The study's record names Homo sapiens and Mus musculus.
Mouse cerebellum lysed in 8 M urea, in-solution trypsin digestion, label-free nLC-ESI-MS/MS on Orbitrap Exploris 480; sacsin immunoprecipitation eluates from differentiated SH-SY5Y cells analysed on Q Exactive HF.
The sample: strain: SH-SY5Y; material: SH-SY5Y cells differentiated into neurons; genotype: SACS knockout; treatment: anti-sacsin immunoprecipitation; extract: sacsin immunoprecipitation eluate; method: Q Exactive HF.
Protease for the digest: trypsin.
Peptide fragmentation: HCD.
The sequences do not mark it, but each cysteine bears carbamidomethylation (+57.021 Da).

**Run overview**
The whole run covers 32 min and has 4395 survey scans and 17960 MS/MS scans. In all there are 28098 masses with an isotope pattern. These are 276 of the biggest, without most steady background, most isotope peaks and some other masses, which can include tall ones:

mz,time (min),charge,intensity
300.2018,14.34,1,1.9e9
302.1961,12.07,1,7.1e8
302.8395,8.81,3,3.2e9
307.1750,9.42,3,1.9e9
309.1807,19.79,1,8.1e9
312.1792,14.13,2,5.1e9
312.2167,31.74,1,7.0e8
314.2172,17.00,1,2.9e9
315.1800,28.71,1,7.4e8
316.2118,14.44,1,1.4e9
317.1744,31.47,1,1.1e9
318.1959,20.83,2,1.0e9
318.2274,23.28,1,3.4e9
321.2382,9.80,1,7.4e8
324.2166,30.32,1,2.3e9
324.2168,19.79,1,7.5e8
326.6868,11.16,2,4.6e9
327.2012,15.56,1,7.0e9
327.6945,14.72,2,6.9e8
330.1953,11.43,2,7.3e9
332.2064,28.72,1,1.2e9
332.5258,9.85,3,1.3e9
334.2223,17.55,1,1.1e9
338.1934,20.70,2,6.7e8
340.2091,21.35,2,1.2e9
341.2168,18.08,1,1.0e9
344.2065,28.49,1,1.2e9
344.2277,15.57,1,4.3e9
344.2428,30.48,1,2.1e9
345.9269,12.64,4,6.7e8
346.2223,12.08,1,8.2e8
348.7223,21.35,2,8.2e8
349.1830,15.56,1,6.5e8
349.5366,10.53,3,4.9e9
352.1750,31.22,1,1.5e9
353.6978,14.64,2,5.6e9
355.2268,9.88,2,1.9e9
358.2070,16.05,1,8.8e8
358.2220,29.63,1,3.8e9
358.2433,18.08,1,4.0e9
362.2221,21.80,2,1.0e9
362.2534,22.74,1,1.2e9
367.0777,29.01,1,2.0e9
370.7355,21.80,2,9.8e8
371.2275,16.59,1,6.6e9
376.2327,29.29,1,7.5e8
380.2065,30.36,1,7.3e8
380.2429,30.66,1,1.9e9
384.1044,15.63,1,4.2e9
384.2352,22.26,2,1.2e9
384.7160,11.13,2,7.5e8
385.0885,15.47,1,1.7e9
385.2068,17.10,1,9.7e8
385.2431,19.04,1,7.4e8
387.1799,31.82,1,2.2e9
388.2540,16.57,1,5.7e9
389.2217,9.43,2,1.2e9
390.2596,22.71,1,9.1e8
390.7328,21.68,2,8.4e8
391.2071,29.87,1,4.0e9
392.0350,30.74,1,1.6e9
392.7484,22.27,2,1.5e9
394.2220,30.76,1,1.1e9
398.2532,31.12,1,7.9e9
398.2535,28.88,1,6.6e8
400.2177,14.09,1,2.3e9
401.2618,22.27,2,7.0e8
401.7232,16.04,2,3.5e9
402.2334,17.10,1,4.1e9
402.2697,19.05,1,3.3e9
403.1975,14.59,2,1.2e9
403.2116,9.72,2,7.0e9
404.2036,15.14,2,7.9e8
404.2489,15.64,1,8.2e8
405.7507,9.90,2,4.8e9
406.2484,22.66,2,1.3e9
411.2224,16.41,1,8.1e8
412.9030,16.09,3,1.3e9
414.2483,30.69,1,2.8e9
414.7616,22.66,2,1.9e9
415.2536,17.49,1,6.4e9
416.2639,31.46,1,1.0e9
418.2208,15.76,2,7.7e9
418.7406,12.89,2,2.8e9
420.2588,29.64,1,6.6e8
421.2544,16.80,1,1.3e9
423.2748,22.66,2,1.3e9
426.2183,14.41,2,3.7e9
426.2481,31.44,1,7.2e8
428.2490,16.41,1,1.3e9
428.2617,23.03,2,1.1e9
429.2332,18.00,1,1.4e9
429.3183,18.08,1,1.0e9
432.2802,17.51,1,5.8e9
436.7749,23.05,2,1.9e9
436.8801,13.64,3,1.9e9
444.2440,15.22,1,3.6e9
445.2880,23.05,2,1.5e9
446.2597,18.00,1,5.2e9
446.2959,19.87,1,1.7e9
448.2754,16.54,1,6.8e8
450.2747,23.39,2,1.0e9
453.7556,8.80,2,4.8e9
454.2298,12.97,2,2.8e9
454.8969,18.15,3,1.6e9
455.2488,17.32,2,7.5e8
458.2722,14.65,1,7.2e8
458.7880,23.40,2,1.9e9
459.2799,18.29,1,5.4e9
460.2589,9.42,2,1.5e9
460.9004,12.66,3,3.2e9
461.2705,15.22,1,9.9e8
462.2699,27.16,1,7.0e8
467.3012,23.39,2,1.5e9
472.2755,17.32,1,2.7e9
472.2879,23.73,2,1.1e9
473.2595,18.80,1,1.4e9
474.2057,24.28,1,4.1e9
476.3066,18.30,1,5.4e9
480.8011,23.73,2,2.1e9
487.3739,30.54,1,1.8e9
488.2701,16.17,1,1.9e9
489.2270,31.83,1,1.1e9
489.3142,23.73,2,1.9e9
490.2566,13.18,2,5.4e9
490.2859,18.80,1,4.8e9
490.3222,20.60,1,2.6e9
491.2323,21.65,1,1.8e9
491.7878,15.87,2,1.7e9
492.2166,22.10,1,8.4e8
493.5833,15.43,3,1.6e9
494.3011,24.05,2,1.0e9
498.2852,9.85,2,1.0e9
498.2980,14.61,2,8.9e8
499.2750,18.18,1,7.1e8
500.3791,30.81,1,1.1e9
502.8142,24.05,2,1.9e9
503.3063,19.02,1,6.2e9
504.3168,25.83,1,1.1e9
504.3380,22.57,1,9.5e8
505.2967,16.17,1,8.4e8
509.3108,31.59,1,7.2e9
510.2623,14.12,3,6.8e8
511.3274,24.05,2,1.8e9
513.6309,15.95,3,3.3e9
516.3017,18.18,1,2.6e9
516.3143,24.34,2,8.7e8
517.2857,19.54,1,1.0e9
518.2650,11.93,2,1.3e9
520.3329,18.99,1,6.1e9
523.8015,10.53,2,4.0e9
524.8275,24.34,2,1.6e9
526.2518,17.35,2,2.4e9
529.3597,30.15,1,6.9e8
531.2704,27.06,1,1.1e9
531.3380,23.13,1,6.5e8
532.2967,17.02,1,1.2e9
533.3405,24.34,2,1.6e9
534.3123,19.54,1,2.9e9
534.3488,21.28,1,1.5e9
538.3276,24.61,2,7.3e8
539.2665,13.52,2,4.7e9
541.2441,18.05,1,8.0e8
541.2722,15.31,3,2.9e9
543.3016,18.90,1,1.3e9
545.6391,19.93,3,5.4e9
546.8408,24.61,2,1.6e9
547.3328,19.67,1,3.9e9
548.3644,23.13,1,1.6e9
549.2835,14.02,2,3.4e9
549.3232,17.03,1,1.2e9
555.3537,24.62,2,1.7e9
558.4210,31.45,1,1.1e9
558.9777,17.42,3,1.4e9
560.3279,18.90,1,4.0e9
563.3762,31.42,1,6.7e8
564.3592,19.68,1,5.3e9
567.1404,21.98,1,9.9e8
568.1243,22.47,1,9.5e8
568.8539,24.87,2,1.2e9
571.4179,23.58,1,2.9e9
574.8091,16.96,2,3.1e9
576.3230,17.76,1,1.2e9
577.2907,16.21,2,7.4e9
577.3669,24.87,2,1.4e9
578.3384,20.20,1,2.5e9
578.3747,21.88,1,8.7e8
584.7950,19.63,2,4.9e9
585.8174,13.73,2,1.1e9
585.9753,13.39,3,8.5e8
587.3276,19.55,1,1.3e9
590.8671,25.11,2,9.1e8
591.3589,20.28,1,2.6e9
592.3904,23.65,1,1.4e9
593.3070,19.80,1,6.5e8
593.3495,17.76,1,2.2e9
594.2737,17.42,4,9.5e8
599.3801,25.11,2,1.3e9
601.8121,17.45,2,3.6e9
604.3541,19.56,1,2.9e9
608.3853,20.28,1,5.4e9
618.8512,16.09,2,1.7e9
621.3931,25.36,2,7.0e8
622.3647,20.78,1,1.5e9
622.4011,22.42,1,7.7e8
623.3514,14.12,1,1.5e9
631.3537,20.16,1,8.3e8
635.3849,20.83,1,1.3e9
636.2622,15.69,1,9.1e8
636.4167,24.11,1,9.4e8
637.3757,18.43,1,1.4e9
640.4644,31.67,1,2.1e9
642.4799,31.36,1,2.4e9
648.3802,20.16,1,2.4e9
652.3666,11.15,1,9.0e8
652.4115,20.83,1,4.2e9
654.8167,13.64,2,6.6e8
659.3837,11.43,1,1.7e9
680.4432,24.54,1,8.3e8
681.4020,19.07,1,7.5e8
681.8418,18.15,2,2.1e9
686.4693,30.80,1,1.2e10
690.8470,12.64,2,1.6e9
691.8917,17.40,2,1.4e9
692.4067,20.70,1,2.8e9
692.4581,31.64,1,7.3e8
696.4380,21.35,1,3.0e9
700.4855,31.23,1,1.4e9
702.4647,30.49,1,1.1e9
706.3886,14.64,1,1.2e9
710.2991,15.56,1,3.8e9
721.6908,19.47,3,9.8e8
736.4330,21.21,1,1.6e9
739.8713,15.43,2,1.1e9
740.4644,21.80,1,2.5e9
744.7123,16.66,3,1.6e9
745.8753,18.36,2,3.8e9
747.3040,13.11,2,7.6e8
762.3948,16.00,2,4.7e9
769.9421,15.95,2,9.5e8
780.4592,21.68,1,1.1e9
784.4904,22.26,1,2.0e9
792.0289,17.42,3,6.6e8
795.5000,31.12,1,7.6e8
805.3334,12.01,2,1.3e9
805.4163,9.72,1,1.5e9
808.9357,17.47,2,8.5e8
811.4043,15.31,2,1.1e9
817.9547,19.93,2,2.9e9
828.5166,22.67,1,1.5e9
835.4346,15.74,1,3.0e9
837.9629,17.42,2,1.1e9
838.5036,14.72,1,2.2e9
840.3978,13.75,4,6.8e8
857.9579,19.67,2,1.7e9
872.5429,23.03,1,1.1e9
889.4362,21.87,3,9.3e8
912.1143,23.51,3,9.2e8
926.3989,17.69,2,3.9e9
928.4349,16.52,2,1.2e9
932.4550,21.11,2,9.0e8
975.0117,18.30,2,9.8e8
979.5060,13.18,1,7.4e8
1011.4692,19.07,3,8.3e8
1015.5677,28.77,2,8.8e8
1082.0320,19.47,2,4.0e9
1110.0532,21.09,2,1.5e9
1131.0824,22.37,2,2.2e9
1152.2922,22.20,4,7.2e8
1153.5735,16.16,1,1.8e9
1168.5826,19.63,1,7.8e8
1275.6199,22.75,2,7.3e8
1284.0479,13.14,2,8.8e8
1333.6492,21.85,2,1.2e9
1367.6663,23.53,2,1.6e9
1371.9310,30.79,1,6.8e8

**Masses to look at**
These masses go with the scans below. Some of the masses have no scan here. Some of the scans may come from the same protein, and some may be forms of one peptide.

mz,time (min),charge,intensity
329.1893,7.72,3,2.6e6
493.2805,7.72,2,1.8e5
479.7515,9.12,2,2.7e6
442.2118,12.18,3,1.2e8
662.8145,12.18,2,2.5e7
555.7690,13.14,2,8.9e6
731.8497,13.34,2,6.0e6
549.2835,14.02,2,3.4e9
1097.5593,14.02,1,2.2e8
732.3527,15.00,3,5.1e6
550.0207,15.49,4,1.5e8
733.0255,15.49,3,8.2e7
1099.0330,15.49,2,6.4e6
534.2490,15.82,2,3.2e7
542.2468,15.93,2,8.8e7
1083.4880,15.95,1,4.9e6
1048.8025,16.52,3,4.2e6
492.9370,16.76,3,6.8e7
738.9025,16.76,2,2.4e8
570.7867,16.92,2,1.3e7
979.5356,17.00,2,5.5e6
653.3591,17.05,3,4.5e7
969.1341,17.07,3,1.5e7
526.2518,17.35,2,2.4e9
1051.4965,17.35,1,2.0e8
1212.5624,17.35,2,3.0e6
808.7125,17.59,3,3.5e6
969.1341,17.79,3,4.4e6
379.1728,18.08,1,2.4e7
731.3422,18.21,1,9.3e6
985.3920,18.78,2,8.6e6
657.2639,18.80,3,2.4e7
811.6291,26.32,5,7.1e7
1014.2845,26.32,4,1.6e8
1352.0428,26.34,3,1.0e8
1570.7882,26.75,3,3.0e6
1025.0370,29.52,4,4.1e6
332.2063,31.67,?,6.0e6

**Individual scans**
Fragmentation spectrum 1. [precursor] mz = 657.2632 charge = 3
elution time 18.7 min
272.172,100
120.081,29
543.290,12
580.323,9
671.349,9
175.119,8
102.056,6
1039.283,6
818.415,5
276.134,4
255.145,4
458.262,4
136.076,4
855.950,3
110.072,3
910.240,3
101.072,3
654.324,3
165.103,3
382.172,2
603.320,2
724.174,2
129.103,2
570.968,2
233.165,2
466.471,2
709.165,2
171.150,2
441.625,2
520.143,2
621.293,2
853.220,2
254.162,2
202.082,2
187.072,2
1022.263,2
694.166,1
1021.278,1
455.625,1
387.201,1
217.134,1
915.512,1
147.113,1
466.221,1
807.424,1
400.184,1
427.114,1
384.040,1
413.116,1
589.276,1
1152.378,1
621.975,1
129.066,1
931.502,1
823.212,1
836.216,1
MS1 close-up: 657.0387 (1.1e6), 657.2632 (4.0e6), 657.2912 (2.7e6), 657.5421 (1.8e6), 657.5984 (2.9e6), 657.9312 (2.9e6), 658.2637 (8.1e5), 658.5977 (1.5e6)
Possible peptides:
1) NSEPQDEGELFQGVDPR, carrying an iron(III) ion in place of three protons (+52.911 Da) at an undetermined site (highly likely)
Assignments: {"101.072": "imm. Q", "102.056": "imm. E", "120.081": "imm. F", "175.119": "y1", "187.072": "internal EG", "202.082": "b2", "254.162": "y2-H2O", "255.145": "y2-NH3", "272.172": "y2", "276.134": "internal FQ", "384.040": "b3", "387.201": "y3", "400.184": "internal QGVD", "543.290": "y5", "654.324": "y6-NH3", "671.349": "y6", "724.174": "b6", "818.415": "y7", "853.220": "b7", "910.240": "b8", "931.502": "y8", "1021.278": "b9-H2O", "1022.263": "b9-NH3", "1039.283": "b9", "1152.378": "b10"}

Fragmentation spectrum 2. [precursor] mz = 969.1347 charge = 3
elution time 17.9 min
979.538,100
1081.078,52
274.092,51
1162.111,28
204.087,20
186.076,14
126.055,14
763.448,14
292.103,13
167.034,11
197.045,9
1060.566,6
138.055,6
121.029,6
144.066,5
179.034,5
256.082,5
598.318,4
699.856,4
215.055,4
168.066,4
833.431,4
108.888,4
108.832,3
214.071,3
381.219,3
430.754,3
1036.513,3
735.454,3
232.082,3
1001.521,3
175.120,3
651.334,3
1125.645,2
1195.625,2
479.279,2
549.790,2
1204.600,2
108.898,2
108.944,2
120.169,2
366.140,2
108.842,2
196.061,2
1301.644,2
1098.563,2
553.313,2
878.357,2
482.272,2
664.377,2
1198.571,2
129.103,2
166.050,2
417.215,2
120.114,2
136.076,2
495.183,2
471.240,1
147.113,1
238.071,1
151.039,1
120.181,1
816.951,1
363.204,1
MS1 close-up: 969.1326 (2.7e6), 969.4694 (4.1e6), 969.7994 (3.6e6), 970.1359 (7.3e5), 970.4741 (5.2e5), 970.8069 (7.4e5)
Possible peptides:
1) VPERAPLPPPAPS[Glycan:O-HexNAc1Hex1NeuAc2]QFQAR (highly likely)
Assignments: {"138.055": "HexNAc fragment oxonium", "144.066": "HexNAc fragment oxonium", "168.066": "HexNAc-2H2O oxonium", "175.120": "y1", "186.076": "HexNAc-H2O oxonium", "204.087": "HexNAc oxonium", "274.092": "NeuAc-H2O oxonium", "292.103": "NeuAc oxonium", "363.204": "internal PPPA", "366.140": "HexHexNAc oxonium", "417.215": "y7++", "430.754": "b8++", "479.279": "b9++", "482.272": "b4", "549.790": "y10++", "553.313": "b5", "598.318": "y11++", "664.377": "internal PERAPL", "735.454": "a7", "763.448": "b7", "816.951": "y15++", "833.431": "y7", "979.538": "Y0++", "1001.521": "y9", "1081.078": "Y1++", "1098.563": "y10", "1125.645": "b11", "1195.625": "y11"}

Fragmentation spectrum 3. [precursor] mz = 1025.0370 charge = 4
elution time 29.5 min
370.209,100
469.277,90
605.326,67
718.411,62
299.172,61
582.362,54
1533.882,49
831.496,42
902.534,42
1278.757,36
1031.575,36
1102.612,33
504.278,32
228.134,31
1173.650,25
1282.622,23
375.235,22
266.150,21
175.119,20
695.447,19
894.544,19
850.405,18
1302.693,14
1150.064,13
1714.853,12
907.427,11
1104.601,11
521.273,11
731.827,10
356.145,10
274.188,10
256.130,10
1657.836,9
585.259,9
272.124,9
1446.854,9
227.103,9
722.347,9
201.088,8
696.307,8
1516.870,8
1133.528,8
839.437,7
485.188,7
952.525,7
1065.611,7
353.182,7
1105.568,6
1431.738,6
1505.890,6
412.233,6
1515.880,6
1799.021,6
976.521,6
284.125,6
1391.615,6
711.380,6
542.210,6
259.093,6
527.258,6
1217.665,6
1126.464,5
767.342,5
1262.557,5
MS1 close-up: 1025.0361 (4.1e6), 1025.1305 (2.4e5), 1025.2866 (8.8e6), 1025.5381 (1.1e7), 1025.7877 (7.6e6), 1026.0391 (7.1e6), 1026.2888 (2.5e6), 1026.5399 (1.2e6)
Possible peptides:
1) [Carbamyl]-ALAAVLLQALDRPASPPAPSGSQQGPEEEAAEALLTETVR (highly likely)
Assignments: {"175.119": "y1", "201.088": "internal EA", "227.103": "internal PE", "228.134": "b2", "256.130": "internal PAS", "259.093": "internal EE", "266.150": "internal PPA", "272.124": "internal EAA", "274.188": "y2", "284.125": "internal GPE", "299.172": "b3", "353.182": "internal PASP", "356.145": "internal PEE", "370.209": "b4", "375.235": "y3", "412.233": "internal RPAS", "469.277": "b5", "485.188": "internal PEEE", "504.278": "y4", "521.273": "internal PASPPA", "582.362": "b6", "605.326": "y5", "695.447": "b7", "718.411": "y6", "831.496": "y7", "894.544": "b9", "902.534": "y8", "1031.575": "y9", "1102.612": "y10", "1150.064": "y22++", "1173.650": "y11", "1278.757": "b12", "1282.622": "y25++", "1302.693": "y12", "1431.738": "y13", "1446.854": "b14", "1505.890": "a15", "1515.880": "b15-H2O", "1533.882": "b15", "1657.836": "y15", "1714.853": "y16", "1799.021": "b18"}

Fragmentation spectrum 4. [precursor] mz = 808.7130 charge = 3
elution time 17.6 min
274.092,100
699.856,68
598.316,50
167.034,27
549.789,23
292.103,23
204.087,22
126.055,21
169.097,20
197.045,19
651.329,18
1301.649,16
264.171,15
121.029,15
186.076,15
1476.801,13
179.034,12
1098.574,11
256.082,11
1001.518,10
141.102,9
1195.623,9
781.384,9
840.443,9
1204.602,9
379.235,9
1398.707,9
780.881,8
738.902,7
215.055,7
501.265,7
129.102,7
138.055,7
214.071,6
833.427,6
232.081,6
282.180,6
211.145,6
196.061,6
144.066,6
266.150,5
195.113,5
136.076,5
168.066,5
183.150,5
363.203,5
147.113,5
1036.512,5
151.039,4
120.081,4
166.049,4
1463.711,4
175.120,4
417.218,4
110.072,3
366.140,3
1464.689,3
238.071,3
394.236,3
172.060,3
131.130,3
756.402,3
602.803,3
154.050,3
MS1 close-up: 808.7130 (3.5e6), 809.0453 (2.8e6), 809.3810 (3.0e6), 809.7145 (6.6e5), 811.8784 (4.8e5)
Possible peptides:
1) APLPPPAPS[Glycan:O-HexNAc1Hex1NeuAc2]QFQAR (highly likely)
Assignments: {"120.081": "imm. F", "138.055": "HexNAc fragment oxonium", "141.102": "a2", "144.066": "HexNAc fragment oxonium", "168.066": "HexNAc-2H2O oxonium", "169.097": "b2", "175.120": "y1", "183.150": "internal PL-CO", "186.076": "HexNAc-H2O oxonium", "195.113": "internal PP", "204.087": "HexNAc oxonium", "211.145": "internal PL", "264.171": "b3-H2O", "266.150": "internal PPA", "274.092": "NeuAc-H2O oxonium", "282.180": "b3", "292.103": "NeuAc oxonium", "363.203": "internal PPPA", "366.140": "HexHexNAc oxonium", "379.235": "b4", "417.218": "y7++", "501.265": "y9++", "549.789": "y10++", "598.316": "y11++", "738.902": "Y0++", "833.427": "y7", "840.443": "Y1++", "1001.518": "y9", "1098.574": "y10", "1195.623": "y11", "1476.801": "Y0"}

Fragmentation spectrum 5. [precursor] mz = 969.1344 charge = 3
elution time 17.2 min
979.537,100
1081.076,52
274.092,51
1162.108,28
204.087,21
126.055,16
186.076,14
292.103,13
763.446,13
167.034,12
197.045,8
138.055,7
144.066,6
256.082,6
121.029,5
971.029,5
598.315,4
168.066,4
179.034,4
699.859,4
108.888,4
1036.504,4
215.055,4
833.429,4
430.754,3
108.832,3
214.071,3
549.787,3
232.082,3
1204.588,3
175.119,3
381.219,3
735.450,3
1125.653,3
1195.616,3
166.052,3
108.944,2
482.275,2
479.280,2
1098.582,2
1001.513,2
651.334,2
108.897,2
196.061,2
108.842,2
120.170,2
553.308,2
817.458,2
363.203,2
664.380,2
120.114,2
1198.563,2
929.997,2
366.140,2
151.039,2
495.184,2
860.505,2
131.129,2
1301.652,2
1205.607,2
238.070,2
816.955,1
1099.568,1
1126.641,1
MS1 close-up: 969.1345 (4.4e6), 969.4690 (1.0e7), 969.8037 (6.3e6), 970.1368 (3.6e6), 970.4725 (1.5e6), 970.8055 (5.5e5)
Possible peptides:
1) VPERAPLPPPAPS[Glycan:O-HexNAc1Hex1NeuAc2]QFQAR (highly likely)
Assignments: {"138.055": "HexNAc fragment oxonium", "144.066": "HexNAc fragment oxonium", "168.066": "HexNAc-2H2O oxonium", "175.119": "y1", "186.076": "HexNAc-H2O oxonium", "204.087": "HexNAc oxonium", "274.092": "NeuAc-H2O oxonium", "292.103": "NeuAc oxonium", "363.203": "internal PPPA", "366.140": "HexHexNAc oxonium", "430.754": "b8++", "479.280": "b9++", "482.275": "b4", "549.787": "y10++", "553.308": "b5", "598.315": "y11++", "664.380": "internal PERAPL", "735.450": "a7", "763.446": "b7", "816.955": "y15++", "817.458": "y15++ iso1", "833.429": "y7", "860.505": "b8", "929.997": "y17++", "979.537": "Y0++", "1001.513": "y9", "1081.076": "Y1++", "1098.582": "y10", "1125.653": "b11", "1195.616": "y11"}

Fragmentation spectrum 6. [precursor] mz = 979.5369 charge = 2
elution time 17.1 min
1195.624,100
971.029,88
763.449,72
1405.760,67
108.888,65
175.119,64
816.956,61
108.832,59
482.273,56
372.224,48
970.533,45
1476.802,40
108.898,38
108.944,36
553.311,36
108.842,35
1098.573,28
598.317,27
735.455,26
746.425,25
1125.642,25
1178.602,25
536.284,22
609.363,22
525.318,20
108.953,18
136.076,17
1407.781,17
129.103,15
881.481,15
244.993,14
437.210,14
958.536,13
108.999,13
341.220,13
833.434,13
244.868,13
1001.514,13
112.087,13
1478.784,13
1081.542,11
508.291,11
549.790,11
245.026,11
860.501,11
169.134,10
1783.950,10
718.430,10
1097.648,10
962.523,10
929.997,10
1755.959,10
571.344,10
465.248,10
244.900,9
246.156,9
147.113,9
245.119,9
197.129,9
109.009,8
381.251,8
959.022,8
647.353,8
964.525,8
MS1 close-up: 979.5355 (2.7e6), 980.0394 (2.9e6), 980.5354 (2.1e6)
Possible peptides:
1) VPERAPLPPPAPSQFQAR (almost certain)
Assignments: {"112.087": "imm. R-NH3", "169.134": "a2", "175.119": "y1", "197.129": "b2", "246.156": "y2", "465.248": "b4-NH3", "482.273": "b4", "525.318": "a5", "536.284": "b5-NH3", "549.790": "y10++", "553.311": "b5", "598.317": "y11++", "735.455": "a7", "746.425": "b7-NH3", "763.449": "b7", "816.956": "y15++", "833.434": "y7", "860.501": "b8", "881.481": "y16++", "929.997": "y17++", "970.533": "prec-H2O++", "971.029": "prec-NH3++", "1001.514": "y9", "1081.542": "y10-NH3", "1097.648": "a11", "1098.573": "y10", "1125.642": "b11", "1178.602": "y11-NH3", "1195.624": "y11", "1405.760": "y13", "1476.802": "y14", "1755.959": "a17", "1783.950": "b17"}

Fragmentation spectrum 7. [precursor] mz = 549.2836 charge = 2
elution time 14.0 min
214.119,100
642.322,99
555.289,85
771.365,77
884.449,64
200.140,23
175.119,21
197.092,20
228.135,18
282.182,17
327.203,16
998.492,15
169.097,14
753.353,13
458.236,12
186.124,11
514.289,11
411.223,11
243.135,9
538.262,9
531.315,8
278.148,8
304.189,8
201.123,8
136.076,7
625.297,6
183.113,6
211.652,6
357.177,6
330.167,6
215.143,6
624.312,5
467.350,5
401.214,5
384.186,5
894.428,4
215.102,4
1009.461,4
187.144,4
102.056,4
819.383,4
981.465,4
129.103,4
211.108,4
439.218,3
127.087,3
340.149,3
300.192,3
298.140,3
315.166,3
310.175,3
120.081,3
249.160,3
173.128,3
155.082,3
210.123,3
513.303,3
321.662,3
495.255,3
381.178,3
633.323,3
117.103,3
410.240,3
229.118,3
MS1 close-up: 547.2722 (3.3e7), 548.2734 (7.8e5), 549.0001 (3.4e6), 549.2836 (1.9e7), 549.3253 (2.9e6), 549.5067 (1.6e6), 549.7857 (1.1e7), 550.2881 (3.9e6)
Possible peptides:
1) VNLESPGPER (almost certain)
Assignments: {"102.056": "imm. E", "127.087": "internal PG-CO", "155.082": "internal PG", "175.119": "y1", "186.124": "a2", "197.092": "b2-NH3", "200.140": "internal NL-CO", "214.119": "b2", "228.135": "internal NL", "243.135": "internal LE", "278.148": "y5++", "310.175": "b3-NH3", "321.662": "y6++", "327.203": "b3", "330.167": "internal LES", "357.177": "internal NLE", "381.178": "internal PGPE", "384.186": "y3-NH3", "401.214": "y3", "439.218": "b4-NH3", "458.236": "y4", "538.262": "y5-NH3", "555.289": "y5", "624.312": "y6-H2O", "625.297": "y6-NH3", "642.322": "y6", "753.353": "y7-H2O", "771.365": "y7", "884.449": "y8", "981.465": "y9-NH3", "998.492": "y9"}

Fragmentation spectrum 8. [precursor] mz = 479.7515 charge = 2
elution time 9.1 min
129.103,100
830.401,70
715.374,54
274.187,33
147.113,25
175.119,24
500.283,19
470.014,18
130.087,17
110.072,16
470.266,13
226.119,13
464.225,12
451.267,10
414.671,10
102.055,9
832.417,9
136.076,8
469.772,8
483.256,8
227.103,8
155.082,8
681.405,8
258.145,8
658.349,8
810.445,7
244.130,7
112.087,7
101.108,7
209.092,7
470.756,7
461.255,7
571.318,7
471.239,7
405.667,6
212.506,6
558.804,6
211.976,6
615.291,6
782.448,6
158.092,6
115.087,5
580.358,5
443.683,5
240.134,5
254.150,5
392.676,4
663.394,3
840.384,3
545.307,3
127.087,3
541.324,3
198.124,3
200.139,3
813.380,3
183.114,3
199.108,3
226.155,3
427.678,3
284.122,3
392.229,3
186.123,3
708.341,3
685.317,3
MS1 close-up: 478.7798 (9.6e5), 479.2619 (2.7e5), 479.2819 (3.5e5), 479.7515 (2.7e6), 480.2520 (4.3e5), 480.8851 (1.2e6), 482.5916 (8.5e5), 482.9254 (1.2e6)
Possible peptides:
1) KDGSAPEVR (almost certain)
Assignments: {"101.108": "a1", "102.055": "imm. E", "112.087": "imm. R-NH3", "158.092": "y1-NH3", "175.119": "y1", "226.119": "b2-H2O", "227.103": "b2-NH3", "244.130": "b2", "274.187": "y2", "284.122": "b3-NH3", "471.239": "prec-NH3++", "483.256": "y4-NH3", "500.283": "y4", "571.318": "y5", "658.349": "y6", "685.317": "b7", "715.374": "y7", "813.380": "y8-NH3", "830.401": "y8"}

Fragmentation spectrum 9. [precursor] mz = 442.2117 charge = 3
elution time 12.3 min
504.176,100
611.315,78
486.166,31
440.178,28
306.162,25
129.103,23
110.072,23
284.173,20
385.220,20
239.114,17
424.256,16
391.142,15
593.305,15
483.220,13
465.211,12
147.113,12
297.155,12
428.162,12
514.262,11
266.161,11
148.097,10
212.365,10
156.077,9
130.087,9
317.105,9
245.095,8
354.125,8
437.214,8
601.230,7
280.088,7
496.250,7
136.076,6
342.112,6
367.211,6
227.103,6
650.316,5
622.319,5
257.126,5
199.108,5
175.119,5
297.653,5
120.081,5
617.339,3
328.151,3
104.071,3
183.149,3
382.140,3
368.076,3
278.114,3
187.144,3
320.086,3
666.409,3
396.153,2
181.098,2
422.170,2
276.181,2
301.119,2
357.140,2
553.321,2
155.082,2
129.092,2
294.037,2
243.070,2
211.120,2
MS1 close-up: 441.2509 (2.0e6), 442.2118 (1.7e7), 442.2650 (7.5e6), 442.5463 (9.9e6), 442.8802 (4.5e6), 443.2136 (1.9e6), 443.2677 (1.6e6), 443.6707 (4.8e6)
Possible peptides:
1) M[Oxidation]PDSGPLPETHK (almost certain)
Assignments: {"110.072": "imm. H", "129.103": "y1-H2O", "130.087": "y1-NH3", "147.113": "y1", "155.082": "internal GP", "181.098": "b2-CH4SO", "199.108": "internal PE-CO", "211.120": "internal TH-CO", "227.103": "internal PE", "239.114": "internal TH", "245.095": "b2", "266.161": "y2-H2O", "284.173": "y2", "297.155": "y5-H2O++", "306.162": "y5++", "328.151": "internal PET", "342.112": "b3-H2O", "357.140": "internal PDSG", "367.211": "y3-H2O", "385.220": "y3", "440.178": "b5-CH4SO", "465.211": "internal PETH", "486.166": "b5-H2O", "496.250": "y4-H2O", "504.176": "b5", "514.262": "y4", "593.305": "y5-H2O", "601.230": "b6", "611.315": "y5", "650.316": "b7-CH4SO"}

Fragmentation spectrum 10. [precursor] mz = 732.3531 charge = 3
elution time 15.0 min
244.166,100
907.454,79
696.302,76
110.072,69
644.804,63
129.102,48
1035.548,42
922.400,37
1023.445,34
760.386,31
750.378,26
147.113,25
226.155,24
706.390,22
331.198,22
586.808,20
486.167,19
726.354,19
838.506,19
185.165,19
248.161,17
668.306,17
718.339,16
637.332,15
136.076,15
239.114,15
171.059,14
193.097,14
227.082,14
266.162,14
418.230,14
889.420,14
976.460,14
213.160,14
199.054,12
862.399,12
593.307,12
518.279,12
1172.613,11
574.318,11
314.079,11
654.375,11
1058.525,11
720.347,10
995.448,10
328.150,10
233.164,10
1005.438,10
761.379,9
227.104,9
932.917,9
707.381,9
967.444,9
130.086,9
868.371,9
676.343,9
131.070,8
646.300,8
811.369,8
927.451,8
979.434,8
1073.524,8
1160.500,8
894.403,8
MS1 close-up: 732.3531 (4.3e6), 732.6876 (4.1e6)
Possible peptides:
1) M[Oxidation]PD[Dehydrated]SGPLPETHKFGEGVSSPK (more likely than not)
2) M[Oxidation]PDS[Dehydrated]GPLPETHKFGEGVSSPK (less likely)
3) MP[Oxidation]D[Dehydrated]SGPLPETHKFGEGVSSPK (less likely)
These differ only in where the modification sits.
Assignments, assuming the first: {"110.072": "imm. H", "129.102": "y1-H2O", "130.086": "y1-NH3", "147.113": "y1", "226.155": "y2-H2O", "227.082": "b2-H2O", "227.104": "internal PE", "239.114": "internal TH", "244.166": "y2", "266.162": "internal HK", "328.150": "internal PET", "331.198": "y3", "418.230": "y4", "486.167": "b5", "518.279": "y10++", "574.318": "y6", "586.808": "y11++", "593.307": "internal PETHK", "637.332": "y12++", "644.804": "b12++", "668.306": "a7", "696.302": "b7", "718.339": "b13++", "726.354": "prec-H2O+++", "750.378": "y14++", "760.386": "y8", "811.369": "b15++", "889.420": "b17++", "894.403": "a9", "907.454": "y9", "922.400": "b9", "967.444": "b19-H2O++", "995.448": "a10", "1005.438": "b10-H2O", "1023.445": "b10", "1035.548": "y10", "1160.500": "b11", "1172.613": "y11"}

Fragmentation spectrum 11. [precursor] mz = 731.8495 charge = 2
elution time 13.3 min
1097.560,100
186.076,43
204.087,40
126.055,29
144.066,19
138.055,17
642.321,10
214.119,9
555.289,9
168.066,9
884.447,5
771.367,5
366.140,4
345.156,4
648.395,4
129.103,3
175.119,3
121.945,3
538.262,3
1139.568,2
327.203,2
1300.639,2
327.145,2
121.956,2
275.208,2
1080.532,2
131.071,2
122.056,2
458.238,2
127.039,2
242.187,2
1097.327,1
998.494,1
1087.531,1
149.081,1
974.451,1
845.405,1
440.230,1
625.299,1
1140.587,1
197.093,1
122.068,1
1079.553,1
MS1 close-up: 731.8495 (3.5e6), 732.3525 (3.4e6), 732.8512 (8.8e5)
Possible peptides:
1) VNLES[Glycan:O-HexNAc1Hex1]PGPER (highly likely)
Assignments: {"138.055": "HexNAc fragment oxonium", "144.066": "HexNAc fragment oxonium", "168.066": "HexNAc-2H2O oxonium", "175.119": "y1", "186.076": "HexNAc-H2O oxonium", "197.093": "b2-NH3", "204.087": "HexNAc oxonium", "214.119": "b2", "327.203": "b3", "366.140": "HexHexNAc oxonium", "440.230": "y4-H2O", "458.238": "y4", "538.262": "y5-NH3", "555.289": "y5", "625.299": "y6-NH3", "642.321": "y6", "771.367": "y7", "884.447": "y8", "998.494": "y9", "1097.560": "Y0", "1300.639": "Y1"}

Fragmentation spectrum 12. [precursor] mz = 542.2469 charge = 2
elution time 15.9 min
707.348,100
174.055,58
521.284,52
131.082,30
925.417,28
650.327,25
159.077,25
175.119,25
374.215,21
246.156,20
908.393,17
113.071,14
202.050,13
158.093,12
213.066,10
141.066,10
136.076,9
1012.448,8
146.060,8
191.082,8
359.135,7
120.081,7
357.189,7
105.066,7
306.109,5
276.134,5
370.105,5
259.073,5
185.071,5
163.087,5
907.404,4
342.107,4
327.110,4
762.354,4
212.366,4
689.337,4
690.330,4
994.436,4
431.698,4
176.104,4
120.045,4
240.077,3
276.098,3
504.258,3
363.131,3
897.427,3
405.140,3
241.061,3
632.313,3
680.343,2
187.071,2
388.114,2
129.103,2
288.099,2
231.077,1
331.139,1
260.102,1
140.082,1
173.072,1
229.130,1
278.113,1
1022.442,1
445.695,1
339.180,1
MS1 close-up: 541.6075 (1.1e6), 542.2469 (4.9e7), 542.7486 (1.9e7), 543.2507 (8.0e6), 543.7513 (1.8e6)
Possible peptides:
1) ASW[Dioxidation]GEFQAR (highly likely)
Assignments: {"120.081": "imm. F", "131.082": "a2", "141.066": "b2-H2O", "158.093": "y1-NH3", "159.077": "b2", "175.119": "y1", "187.071": "internal GE", "229.130": "y2-NH3", "246.156": "y2", "276.098": "internal W[Dioxidation]G", "276.134": "internal FQ", "278.113": "internal SW[Dioxidation]-CO", "288.099": "internal SW[Dioxidation]-H2O", "306.109": "internal SW[Dioxidation]", "357.189": "y3-NH3", "359.135": "b3-H2O", "363.131": "internal SW[Dioxidation]G", "374.215": "y3", "405.140": "internal W[Dioxidation]GE", "504.258": "y4-NH3", "521.284": "y4", "632.313": "y5-H2O", "650.327": "y5", "689.337": "y6-H2O", "707.348": "y6", "907.404": "y7-H2O", "908.393": "y7-NH3", "925.417": "y7", "994.436": "y8-H2O", "1012.448": "y8"}

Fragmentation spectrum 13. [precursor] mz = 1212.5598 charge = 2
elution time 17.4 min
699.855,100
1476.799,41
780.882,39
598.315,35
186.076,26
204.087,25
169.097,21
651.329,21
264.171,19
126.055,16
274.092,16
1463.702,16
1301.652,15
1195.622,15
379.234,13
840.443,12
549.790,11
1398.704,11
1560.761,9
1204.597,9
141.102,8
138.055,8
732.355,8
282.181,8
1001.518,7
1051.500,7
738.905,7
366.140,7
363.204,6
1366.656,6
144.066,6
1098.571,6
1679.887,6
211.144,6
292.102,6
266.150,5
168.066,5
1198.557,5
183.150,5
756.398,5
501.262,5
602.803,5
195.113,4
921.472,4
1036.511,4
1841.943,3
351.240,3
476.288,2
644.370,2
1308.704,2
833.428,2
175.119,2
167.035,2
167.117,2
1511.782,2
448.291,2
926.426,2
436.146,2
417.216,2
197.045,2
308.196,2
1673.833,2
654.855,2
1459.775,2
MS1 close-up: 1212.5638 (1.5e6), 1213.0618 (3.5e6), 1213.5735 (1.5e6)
Possible peptides:
1) APLPPPAPS[Glycan:O-HexNAc1Hex1NeuAc2]QFQAR (highly likely)
Assignments: {"138.055": "HexNAc fragment oxonium", "141.102": "a2", "144.066": "HexNAc fragment oxonium", "167.117": "internal PP-CO", "168.066": "HexNAc-2H2O oxonium", "169.097": "b2", "175.119": "y1", "183.150": "internal PL-CO", "186.076": "HexNAc-H2O oxonium", "195.113": "internal PP", "204.087": "HexNAc oxonium", "211.144": "internal PL", "264.171": "b3-H2O", "266.150": "internal PPA", "274.092": "NeuAc-H2O oxonium", "282.181": "b3", "292.102": "NeuAc oxonium", "308.196": "internal PLP", "351.240": "a4", "363.204": "internal PPPA", "366.140": "HexHexNAc oxonium", "379.234": "b4", "417.216": "y7++", "448.291": "a5", "476.288": "b5", "501.262": "y9++", "549.790": "y10++", "598.315": "y11++", "654.855": "y12++", "738.905": "Y0++", "833.428": "y7", "840.443": "Y1++", "1001.518": "y9", "1098.571": "y10", "1195.622": "y11", "1308.704": "y12", "1476.799": "Y0", "1679.887": "Y1"}

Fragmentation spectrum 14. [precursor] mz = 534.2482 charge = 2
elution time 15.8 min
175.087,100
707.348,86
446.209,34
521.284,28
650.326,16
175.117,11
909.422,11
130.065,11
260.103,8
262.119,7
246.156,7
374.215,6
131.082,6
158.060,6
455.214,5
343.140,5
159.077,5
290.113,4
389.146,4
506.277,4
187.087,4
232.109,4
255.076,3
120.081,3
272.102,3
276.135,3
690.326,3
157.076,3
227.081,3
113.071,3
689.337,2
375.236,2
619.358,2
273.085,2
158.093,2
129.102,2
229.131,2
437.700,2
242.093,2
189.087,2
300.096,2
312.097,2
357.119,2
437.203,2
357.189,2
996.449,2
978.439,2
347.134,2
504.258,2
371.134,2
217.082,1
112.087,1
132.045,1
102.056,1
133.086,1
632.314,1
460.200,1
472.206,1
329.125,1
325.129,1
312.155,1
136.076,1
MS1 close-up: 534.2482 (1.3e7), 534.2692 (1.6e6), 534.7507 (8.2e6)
Relative to scan 12, the neutral mass is about 16.00 Da lighter. Shared peaks include scan 12's b2, y1, y2, y3, y4, y5 and y6. Shifted by that mass: that scan's y7 to 909.422, y8 to 996.449.
Possible peptides:
1) ASW[Oxidation]GEFQAR (highly likely)
Assignments: {"102.056": "imm. E", "112.087": "imm. R-NH3", "120.081": "imm. F", "131.082": "a2", "158.093": "y1-NH3", "159.077": "b2", "175.117": "y1", "229.131": "y2-NH3", "232.109": "internal W[Oxidation]G-CO", "246.156": "y2", "260.103": "internal W[Oxidation]G", "262.119": "internal SW[Oxidation]-CO", "272.102": "internal SW[Oxidation]-H2O", "276.135": "internal FQ", "290.113": "internal SW[Oxidation]", "329.125": "internal SW[Oxidation]G-H2O", "343.140": "b3-H2O", "347.134": "internal SW[Oxidation]G", "357.189": "y3-NH3", "371.134": "internal W[Oxidation]GE-H2O", "374.215": "y3", "389.146": "internal W[Oxidation]GE", "446.209": "y7-H2O++", "455.214": "y7++", "504.258": "y4-NH3", "521.284": "y4", "632.314": "y5-H2O", "650.326": "y5", "689.337": "y6-H2O", "690.326": "y6-NH3", "707.348": "y6", "909.422": "y7", "978.439": "y8-H2O", "996.449": "y8"}

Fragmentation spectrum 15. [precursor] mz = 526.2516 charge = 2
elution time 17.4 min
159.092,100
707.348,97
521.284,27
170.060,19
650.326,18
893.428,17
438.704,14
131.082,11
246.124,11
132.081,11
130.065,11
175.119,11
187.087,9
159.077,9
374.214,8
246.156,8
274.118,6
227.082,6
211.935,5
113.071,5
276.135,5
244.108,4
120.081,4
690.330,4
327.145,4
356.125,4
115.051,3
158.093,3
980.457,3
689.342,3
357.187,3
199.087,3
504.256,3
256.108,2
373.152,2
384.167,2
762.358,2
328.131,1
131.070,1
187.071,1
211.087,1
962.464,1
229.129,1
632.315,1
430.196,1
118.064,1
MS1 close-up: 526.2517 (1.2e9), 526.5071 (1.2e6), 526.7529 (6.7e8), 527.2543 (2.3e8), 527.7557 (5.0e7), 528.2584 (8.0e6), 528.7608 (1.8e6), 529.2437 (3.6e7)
Relative to scan 14, the neutral mass is about 15.99 Da lighter. The peaks in common include that scan's b2, y1, y2, y3, y4, y5 and y6. Shifted by that mass: scan 14's y7 to 893.428, y8 to 980.457.
Possible peptides:
1) ASWGEFQAR (almost certain)
Assignments: {"120.081": "imm. F", "131.082": "a2", "158.093": "y1-NH3", "159.077": "b2", "159.092": "imm. W", "175.119": "y1", "187.071": "internal GE", "229.129": "y2-NH3", "244.108": "internal WG", "246.124": "internal SW-CO", "246.156": "y2", "256.108": "internal SW-H2O", "274.118": "internal SW", "276.135": "internal FQ", "327.145": "b3-H2O", "357.187": "y3-NH3", "373.152": "internal WGE", "374.214": "y3", "384.167": "b4-H2O", "438.704": "y7-NH3++", "504.256": "y4-NH3", "521.284": "y4", "632.315": "y5-H2O", "650.326": "y5", "689.342": "y6-H2O", "707.348": "y6", "893.428": "y7", "980.457": "y8"}

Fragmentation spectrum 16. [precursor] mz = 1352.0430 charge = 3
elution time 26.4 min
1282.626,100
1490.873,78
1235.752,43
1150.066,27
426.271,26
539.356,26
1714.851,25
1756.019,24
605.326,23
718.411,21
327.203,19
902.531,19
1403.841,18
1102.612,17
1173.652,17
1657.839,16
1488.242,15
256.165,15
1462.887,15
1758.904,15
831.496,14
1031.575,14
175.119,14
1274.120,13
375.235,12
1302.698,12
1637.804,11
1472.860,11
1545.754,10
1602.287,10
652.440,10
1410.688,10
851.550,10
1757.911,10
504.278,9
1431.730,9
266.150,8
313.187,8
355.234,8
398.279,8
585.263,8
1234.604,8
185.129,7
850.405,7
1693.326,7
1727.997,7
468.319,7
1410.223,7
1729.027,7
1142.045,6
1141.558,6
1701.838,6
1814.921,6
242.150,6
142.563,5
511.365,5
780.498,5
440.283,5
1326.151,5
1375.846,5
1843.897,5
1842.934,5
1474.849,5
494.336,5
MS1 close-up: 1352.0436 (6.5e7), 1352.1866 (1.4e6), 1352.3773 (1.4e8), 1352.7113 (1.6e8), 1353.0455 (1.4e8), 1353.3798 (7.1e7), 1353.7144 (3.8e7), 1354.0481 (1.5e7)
Compared with scan 3, the neutral mass is about 43.01 Da lighter. Recurring here: scan 3's y10, y11, y12, y13, y15, y16, y22++ and y25++. Shifted by that mass: that scan's b2 to 185.129, b3 to 256.165, b4 to 327.203, b5 to 426.271, b6 to 539.356.
Possible peptides:
1) ALAAVLLQALDRPASPPAPSGSQQGPEEEAAEALLTETVR (almost certain)
Assignments: {"175.119": "y1", "185.129": "b2", "242.150": "internal LQ", "256.165": "b3", "266.150": "internal PPA", "313.187": "internal LQA", "327.203": "b4", "355.234": "internal LLQ", "375.235": "y3", "398.279": "a5", "426.271": "b5", "504.278": "y4", "539.356": "b6", "585.263": "internal PSGSQQ", "605.326": "y5", "652.440": "b7", "718.411": "y6", "780.498": "b8", "831.496": "y7", "902.531": "y8", "1031.575": "y9", "1102.612": "y10", "1141.558": "y22-NH3++", "1150.066": "y22++", "1173.652": "y11", "1235.752": "b12", "1274.120": "y25-NH3++", "1282.626": "y25++", "1302.698": "y12", "1326.151": "y26++", "1375.846": "a14", "1403.841": "b14", "1431.730": "y13", "1472.860": "b15-H2O", "1488.242": "y29++", "1490.873": "b15", "1545.754": "y30++", "1602.287": "y31++", "1637.804": "y32++", "1657.839": "y15", "1693.326": "y33-NH3++", "1701.838": "y33++", "1714.851": "y16", "1756.019": "b18", "1814.921": "y35++"}

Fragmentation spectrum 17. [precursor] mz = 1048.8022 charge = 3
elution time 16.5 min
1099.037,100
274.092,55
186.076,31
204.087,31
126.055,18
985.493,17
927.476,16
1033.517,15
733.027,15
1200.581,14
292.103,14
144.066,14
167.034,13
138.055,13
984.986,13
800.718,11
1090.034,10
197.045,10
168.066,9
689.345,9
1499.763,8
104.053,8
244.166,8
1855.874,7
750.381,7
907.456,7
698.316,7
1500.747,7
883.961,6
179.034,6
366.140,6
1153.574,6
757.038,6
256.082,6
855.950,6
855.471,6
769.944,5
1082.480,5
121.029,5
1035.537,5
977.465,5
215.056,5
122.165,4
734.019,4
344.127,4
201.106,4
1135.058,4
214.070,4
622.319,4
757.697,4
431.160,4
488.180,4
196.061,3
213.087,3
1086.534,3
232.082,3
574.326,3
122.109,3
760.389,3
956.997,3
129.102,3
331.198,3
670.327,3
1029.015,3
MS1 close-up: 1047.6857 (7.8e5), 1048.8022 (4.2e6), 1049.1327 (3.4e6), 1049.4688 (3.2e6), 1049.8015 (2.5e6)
Possible peptides:
1) MPDSGPLPETHKFGEGVSSPK plus O-linked sugar of composition HexNAc1Hex1NeuAc2 (+947.323 Da), site not determined (highly likely)
Assignments: {"104.053": "imm. M", "129.102": "y1-H2O", "138.055": "HexNAc fragment oxonium", "144.066": "HexNAc fragment oxonium", "168.066": "HexNAc-2H2O oxonium", "186.076": "HexNAc-H2O oxonium", "201.106": "a2", "204.087": "HexNAc oxonium", "213.087": "internal PD", "244.166": "y2", "274.092": "NeuAc-H2O oxonium", "292.103": "NeuAc oxonium", "331.198": "y3", "344.127": "b3", "366.140": "HexHexNAc oxonium", "431.160": "b4", "488.180": "b5", "574.326": "y6", "670.327": "a7", "689.345": "y20+++", "698.316": "b7", "733.027": "Y0+++", "750.381": "y14++", "760.389": "y8", "800.718": "Y1+++", "883.961": "y17++", "907.456": "y9", "927.476": "y18++", "977.465": "b19++", "984.986": "y19++", "985.493": "y19++ iso1", "1033.517": "y20++", "1035.537": "y10", "1099.037": "Y0++", "1200.581": "Y1++", "1499.763": "y14"}

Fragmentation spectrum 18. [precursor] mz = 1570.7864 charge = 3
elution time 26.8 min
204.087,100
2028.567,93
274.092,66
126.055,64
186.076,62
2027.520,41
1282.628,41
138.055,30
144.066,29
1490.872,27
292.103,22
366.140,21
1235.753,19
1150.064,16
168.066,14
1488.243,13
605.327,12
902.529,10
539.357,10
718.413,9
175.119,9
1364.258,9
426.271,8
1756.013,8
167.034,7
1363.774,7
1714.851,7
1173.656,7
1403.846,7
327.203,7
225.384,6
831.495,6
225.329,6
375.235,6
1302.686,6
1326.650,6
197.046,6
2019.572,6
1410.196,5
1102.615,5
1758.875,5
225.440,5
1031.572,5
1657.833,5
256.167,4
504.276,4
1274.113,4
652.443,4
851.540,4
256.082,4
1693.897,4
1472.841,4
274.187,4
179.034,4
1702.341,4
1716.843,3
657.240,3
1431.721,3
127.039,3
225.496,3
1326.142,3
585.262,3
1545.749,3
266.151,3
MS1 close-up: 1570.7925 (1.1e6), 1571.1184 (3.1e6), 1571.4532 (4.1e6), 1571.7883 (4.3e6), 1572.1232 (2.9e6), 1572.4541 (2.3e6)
Possible peptides: unidentified

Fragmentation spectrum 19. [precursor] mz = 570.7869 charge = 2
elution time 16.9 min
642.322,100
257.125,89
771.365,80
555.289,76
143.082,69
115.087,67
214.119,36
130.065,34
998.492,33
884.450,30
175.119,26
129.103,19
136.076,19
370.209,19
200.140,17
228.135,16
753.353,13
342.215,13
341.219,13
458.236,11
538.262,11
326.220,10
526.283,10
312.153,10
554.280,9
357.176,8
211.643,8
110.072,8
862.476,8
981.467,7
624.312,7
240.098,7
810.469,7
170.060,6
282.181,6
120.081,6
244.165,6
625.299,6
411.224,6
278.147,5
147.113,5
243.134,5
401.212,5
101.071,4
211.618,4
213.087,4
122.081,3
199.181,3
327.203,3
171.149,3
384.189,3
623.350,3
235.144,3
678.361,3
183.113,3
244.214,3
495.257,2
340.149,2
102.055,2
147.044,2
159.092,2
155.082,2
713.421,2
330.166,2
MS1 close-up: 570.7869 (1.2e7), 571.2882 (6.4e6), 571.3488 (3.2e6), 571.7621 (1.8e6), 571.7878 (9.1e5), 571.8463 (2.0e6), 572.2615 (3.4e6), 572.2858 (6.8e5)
Relative to scan 7, this peptide measures about 43.01 Da heavier. Recurring here: scan 7's y3, y4, y5, y5++, y6, y7, y8 and y9. Shifted by that mass: scan 7's b2 to 257.125, b3 to 370.209.
Possible peptides:
1) [Carbamyl]-VNLESPGPER (highly likely)
Assignments: {"102.055": "imm. E", "115.087": "a1", "143.082": "b1", "155.082": "internal PG", "175.119": "y1", "200.140": "internal NL-CO", "228.135": "internal NL", "240.098": "b2-NH3", "243.134": "internal LE", "257.125": "b2", "278.147": "y5++", "330.166": "internal LES", "342.215": "a3", "357.176": "internal NLE", "370.209": "b3", "384.189": "y3-NH3", "401.212": "y3", "458.236": "y4", "538.262": "y5-NH3", "555.289": "y5", "624.312": "y6-H2O", "625.299": "y6-NH3", "642.322": "y6", "753.353": "y7-H2O", "771.365": "y7", "884.450": "y8", "981.467": "y9-NH3", "998.492": "y9"}

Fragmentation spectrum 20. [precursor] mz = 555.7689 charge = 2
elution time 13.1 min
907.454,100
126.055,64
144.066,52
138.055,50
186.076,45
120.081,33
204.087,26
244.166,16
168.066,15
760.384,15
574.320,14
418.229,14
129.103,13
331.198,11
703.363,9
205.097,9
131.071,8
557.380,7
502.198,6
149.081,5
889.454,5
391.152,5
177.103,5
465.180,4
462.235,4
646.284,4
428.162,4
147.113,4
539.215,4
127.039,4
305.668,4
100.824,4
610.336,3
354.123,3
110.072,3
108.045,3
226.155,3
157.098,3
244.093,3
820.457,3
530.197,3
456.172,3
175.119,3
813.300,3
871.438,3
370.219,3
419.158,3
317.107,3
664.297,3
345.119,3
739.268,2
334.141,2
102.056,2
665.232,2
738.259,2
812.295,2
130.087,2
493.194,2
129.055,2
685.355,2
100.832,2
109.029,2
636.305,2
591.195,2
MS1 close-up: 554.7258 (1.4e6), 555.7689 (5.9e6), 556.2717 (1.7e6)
Possible peptides:
1) FGEGVSSPK with O-linked sugar of composition HexNAc1 (+203.079 Da); the site is not settled (highly likely)
Assignments: {"102.056": "imm. E", "120.081": "imm. F", "129.103": "y1-H2O", "130.087": "y1-NH3", "138.055": "HexNAc fragment oxonium", "144.066": "HexNAc fragment oxonium", "147.113": "y1", "157.098": "internal GV", "168.066": "HexNAc-2H2O oxonium", "177.103": "a2", "186.076": "HexNAc-H2O oxonium", "204.087": "HexNAc oxonium", "205.097": "b2", "226.155": "y2-H2O", "244.093": "internal GEG", "244.166": "y2", "331.198": "y3", "334.141": "b3", "418.229": "y4", "574.320": "y6", "646.284": "b7-H2O", "664.297": "b7", "685.355": "y7-H2O", "703.363": "y7", "760.384": "y8", "907.454": "Y0"}

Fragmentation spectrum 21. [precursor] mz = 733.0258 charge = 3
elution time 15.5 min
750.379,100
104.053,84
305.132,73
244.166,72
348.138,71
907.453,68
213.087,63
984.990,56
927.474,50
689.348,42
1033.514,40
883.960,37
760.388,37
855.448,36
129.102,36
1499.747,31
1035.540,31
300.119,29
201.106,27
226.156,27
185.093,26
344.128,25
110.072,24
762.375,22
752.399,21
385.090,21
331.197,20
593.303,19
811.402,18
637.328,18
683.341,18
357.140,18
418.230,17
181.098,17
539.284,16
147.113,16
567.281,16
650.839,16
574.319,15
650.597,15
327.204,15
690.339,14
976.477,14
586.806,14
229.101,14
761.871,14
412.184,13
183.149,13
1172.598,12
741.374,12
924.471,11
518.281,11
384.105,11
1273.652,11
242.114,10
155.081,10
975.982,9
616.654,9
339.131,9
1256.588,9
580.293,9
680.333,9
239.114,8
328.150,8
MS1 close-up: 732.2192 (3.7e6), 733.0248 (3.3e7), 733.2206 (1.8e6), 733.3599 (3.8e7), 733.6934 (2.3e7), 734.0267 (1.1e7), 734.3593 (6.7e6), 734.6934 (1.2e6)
Possible peptides:
1) MPDSGPLPETHKFGEGVSSPK (almost certain)
Assignments: {"104.053": "imm. M", "110.072": "imm. H", "129.102": "y1-H2O", "147.113": "y1", "155.081": "internal GP", "185.093": "internal SP", "201.106": "a2", "213.087": "internal PD", "226.156": "y2-H2O", "229.101": "b2", "239.114": "internal TH", "242.114": "internal SGP", "244.166": "y2", "300.119": "internal PDS", "328.150": "internal PET", "331.197": "y3", "344.128": "b3", "357.140": "internal PDSG", "418.230": "y4", "518.281": "y10++", "567.281": "internal PDSGPL", "574.319": "y6", "586.806": "y11++", "593.303": "internal PETHK", "637.328": "y12++", "689.348": "y20+++", "741.374": "y14-H2O++", "750.379": "y14++", "760.388": "y8", "855.448": "y16++", "883.960": "y17++", "907.453": "y9", "927.474": "y18++", "975.982": "y19-H2O++", "976.477": "y19-NH3++", "984.990": "y19++", "1033.514": "y20++", "1035.540": "y10", "1172.598": "y11", "1273.652": "y12", "1499.747": "y14"}

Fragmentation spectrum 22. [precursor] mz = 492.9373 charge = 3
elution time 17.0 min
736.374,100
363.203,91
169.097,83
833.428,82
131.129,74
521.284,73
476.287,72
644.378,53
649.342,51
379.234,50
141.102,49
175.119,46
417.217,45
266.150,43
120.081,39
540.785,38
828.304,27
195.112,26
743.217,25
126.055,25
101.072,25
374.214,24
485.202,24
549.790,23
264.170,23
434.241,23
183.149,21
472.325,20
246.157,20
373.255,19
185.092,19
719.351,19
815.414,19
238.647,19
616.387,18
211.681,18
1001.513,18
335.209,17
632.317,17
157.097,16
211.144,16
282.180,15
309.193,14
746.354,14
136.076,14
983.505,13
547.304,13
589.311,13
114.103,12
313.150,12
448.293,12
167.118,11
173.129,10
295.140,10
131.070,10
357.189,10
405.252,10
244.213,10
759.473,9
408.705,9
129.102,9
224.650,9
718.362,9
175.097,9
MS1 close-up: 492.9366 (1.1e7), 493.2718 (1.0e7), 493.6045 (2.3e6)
Compared with scan 6, this peptide measures about 481.27 Da lighter. The peaks in common include that scan's y1, y2, y7, y9 and y10++. Moved by the same mass: scan 6's b7 to 282.180 (b3 here), b8 to 379.234 (b4 here), b11 to 644.378 (b7 here).
Possible peptides:
1) APLPPPAPSQFQAR (almost certain)
Assignments: {"101.072": "imm. Q", "120.081": "imm. F", "141.102": "a2", "157.097": "internal PS-CO", "167.118": "internal PP-CO", "169.097": "b2", "175.119": "y1", "183.149": "internal PL-CO", "185.092": "internal PS", "195.112": "internal PP", "211.144": "internal PL", "246.157": "y2", "264.170": "b3-H2O", "266.150": "internal PPA", "282.180": "b3", "295.140": "internal PSQ-H2O", "313.150": "internal PSQ", "357.189": "y3-NH3", "363.203": "internal PPPA", "374.214": "y3", "379.234": "b4", "405.252": "internal PLPP", "408.705": "y7-NH3++", "417.217": "y7++", "448.293": "a5", "476.287": "b5", "521.284": "y4", "540.785": "y10-H2O++", "549.790": "y10++", "589.311": "y11-H2O++", "616.387": "a7", "632.317": "y5-NH3", "644.378": "b7", "649.342": "y5", "718.362": "y6-H2O", "719.351": "y6-NH3", "736.374": "y6", "815.414": "y7-H2O", "833.428": "y7", "983.505": "y9-H2O", "1001.513": "y9"}

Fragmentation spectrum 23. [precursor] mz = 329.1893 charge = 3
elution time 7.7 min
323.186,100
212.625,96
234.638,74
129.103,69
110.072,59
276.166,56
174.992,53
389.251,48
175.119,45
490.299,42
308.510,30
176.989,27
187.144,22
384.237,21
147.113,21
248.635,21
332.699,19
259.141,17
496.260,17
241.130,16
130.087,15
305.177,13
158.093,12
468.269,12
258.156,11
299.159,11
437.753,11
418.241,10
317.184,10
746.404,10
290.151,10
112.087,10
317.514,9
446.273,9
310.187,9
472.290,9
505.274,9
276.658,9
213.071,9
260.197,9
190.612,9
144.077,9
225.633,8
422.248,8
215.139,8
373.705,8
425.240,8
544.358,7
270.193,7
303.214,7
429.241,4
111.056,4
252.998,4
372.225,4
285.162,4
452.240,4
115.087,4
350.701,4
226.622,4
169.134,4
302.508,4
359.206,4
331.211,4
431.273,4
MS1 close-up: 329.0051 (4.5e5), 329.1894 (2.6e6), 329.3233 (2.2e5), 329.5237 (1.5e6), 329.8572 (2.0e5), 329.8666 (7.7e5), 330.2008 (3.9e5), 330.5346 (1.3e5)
Possible peptides:
1) TRTHTLTR (almost certain)
Assignments: {"110.072": "imm. H", "112.087": "imm. R-NH3", "158.093": "y1-NH3", "175.119": "y1", "187.144": "internal TL-CO", "215.139": "internal TL", "241.130": "b2-NH3", "248.635": "b4++", "258.156": "b2", "259.141": "y2-NH3", "276.166": "y2", "290.151": "b5-H2O++", "299.159": "b5++", "305.177": "y5-H2O++", "323.186": "prec-H2O+++", "331.211": "a3", "359.206": "b3", "372.225": "y3-NH3", "389.251": "y3", "468.269": "a4", "472.290": "y4-H2O", "490.299": "y4", "496.260": "b4"}

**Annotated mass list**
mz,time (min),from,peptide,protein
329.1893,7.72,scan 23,TRTHTLTR,VGF
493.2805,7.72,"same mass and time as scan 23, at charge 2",TRTHTLTR,VGF
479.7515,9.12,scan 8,KDGSAPEVR,VGF
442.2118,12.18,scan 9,M[Oxidation]PDSGPLPETHK,VGF
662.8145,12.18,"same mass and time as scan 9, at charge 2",M[Oxidation]PDSGPLPETHK,VGF
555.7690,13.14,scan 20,"FGEGVSSPK plus O-linked sugar of composition HexNAc1 (+203.079 Da), site not determined",VGF
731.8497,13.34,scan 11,VNLES[Glycan:O-HexNAc1Hex1]PGPER,VGF
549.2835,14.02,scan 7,VNLESPGPER,VGF
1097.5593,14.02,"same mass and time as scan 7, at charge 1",VNLESPGPER,VGF
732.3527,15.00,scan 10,M[Oxidation]PD[Dehydrated]SGPLPETHKFGEGVSSPK (uncertain),"VGF, if the peptide is right"
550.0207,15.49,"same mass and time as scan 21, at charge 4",MPDSGPLPETHKFGEGVSSPK,VGF
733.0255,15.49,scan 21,MPDSGPLPETHKFGEGVSSPK,VGF
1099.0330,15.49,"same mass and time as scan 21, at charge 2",MPDSGPLPETHKFGEGVSSPK,VGF
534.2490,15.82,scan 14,ASW[Oxidation]GEFQAR,VGF
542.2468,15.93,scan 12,ASW[Dioxidation]GEFQAR,VGF
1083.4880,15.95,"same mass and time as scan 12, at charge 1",ASW[Dioxidation]GEFQAR,VGF
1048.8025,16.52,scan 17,"MPDSGPLPETHKFGEGVSSPK, carrying O-linked sugar of composition HexNAc1Hex1NeuAc2 (+947.323 Da) at an undetermined site",VGF
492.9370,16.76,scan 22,APLPPPAPSQFQAR,VGF
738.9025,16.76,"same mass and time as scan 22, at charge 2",APLPPPAPSQFQAR,VGF
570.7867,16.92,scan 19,[Carbamyl]-VNLESPGPER,VGF
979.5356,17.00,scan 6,VPERAPLPPPAPSQFQAR,VGF
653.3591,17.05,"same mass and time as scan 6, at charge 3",VPERAPLPPPAPSQFQAR,VGF
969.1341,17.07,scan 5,VPERAPLPPPAPS[Glycan:O-HexNAc1Hex1NeuAc2]QFQAR,VGF
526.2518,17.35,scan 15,ASWGEFQAR,VGF
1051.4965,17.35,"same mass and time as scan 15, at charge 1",ASWGEFQAR,VGF
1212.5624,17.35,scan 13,APLPPPAPS[Glycan:O-HexNAc1Hex1NeuAc2]QFQAR,VGF
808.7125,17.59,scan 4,APLPPPAPS[Glycan:O-HexNAc1Hex1NeuAc2]QFQAR,VGF
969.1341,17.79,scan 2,VPERAPLPPPAPS[Glycan:O-HexNAc1Hex1NeuAc2]QFQAR,VGF
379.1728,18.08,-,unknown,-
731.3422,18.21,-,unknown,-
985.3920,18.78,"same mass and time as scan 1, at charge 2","NSEPQDEGELFQGVDPR and an iron(III) ion in place of three protons (+52.911 Da), position not fixed by the fragments",VGF
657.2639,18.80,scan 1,NSEPQDEGELFQGVDPR with an iron(III) ion in place of three protons (+52.911 Da) (unlocalised),VGF
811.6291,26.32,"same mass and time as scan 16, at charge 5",ALAAVLLQALDRPASPPAPSGSQQGPEEEAAEALLTETVR,VGF
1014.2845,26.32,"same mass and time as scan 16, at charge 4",ALAAVLLQALDRPASPPAPSGSQQGPEEEAAEALLTETVR,VGF
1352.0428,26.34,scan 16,ALAAVLLQALDRPASPPAPSGSQQGPEEEAAEALLTETVR,VGF
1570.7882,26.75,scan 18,unknown,-
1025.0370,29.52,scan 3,[Carbamyl]-ALAAVLLQALDRPASPPAPSGSQQGPEEEAAEALLTETVR,VGF
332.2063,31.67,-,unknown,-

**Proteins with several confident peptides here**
- Scans 1, 2, 3, 4, 5, 6, 7, 8, 9, 11, 12, 13, 14, 15, 16, 17, 19, 20, 21, 22 and 23: 11 peptides of Neurosecretory protein VGF (VGF, O15240). These scans cover residues 52-60, 64-120, 187-204 and 208-255 of its 615 residues. Scan 10 may belong here too.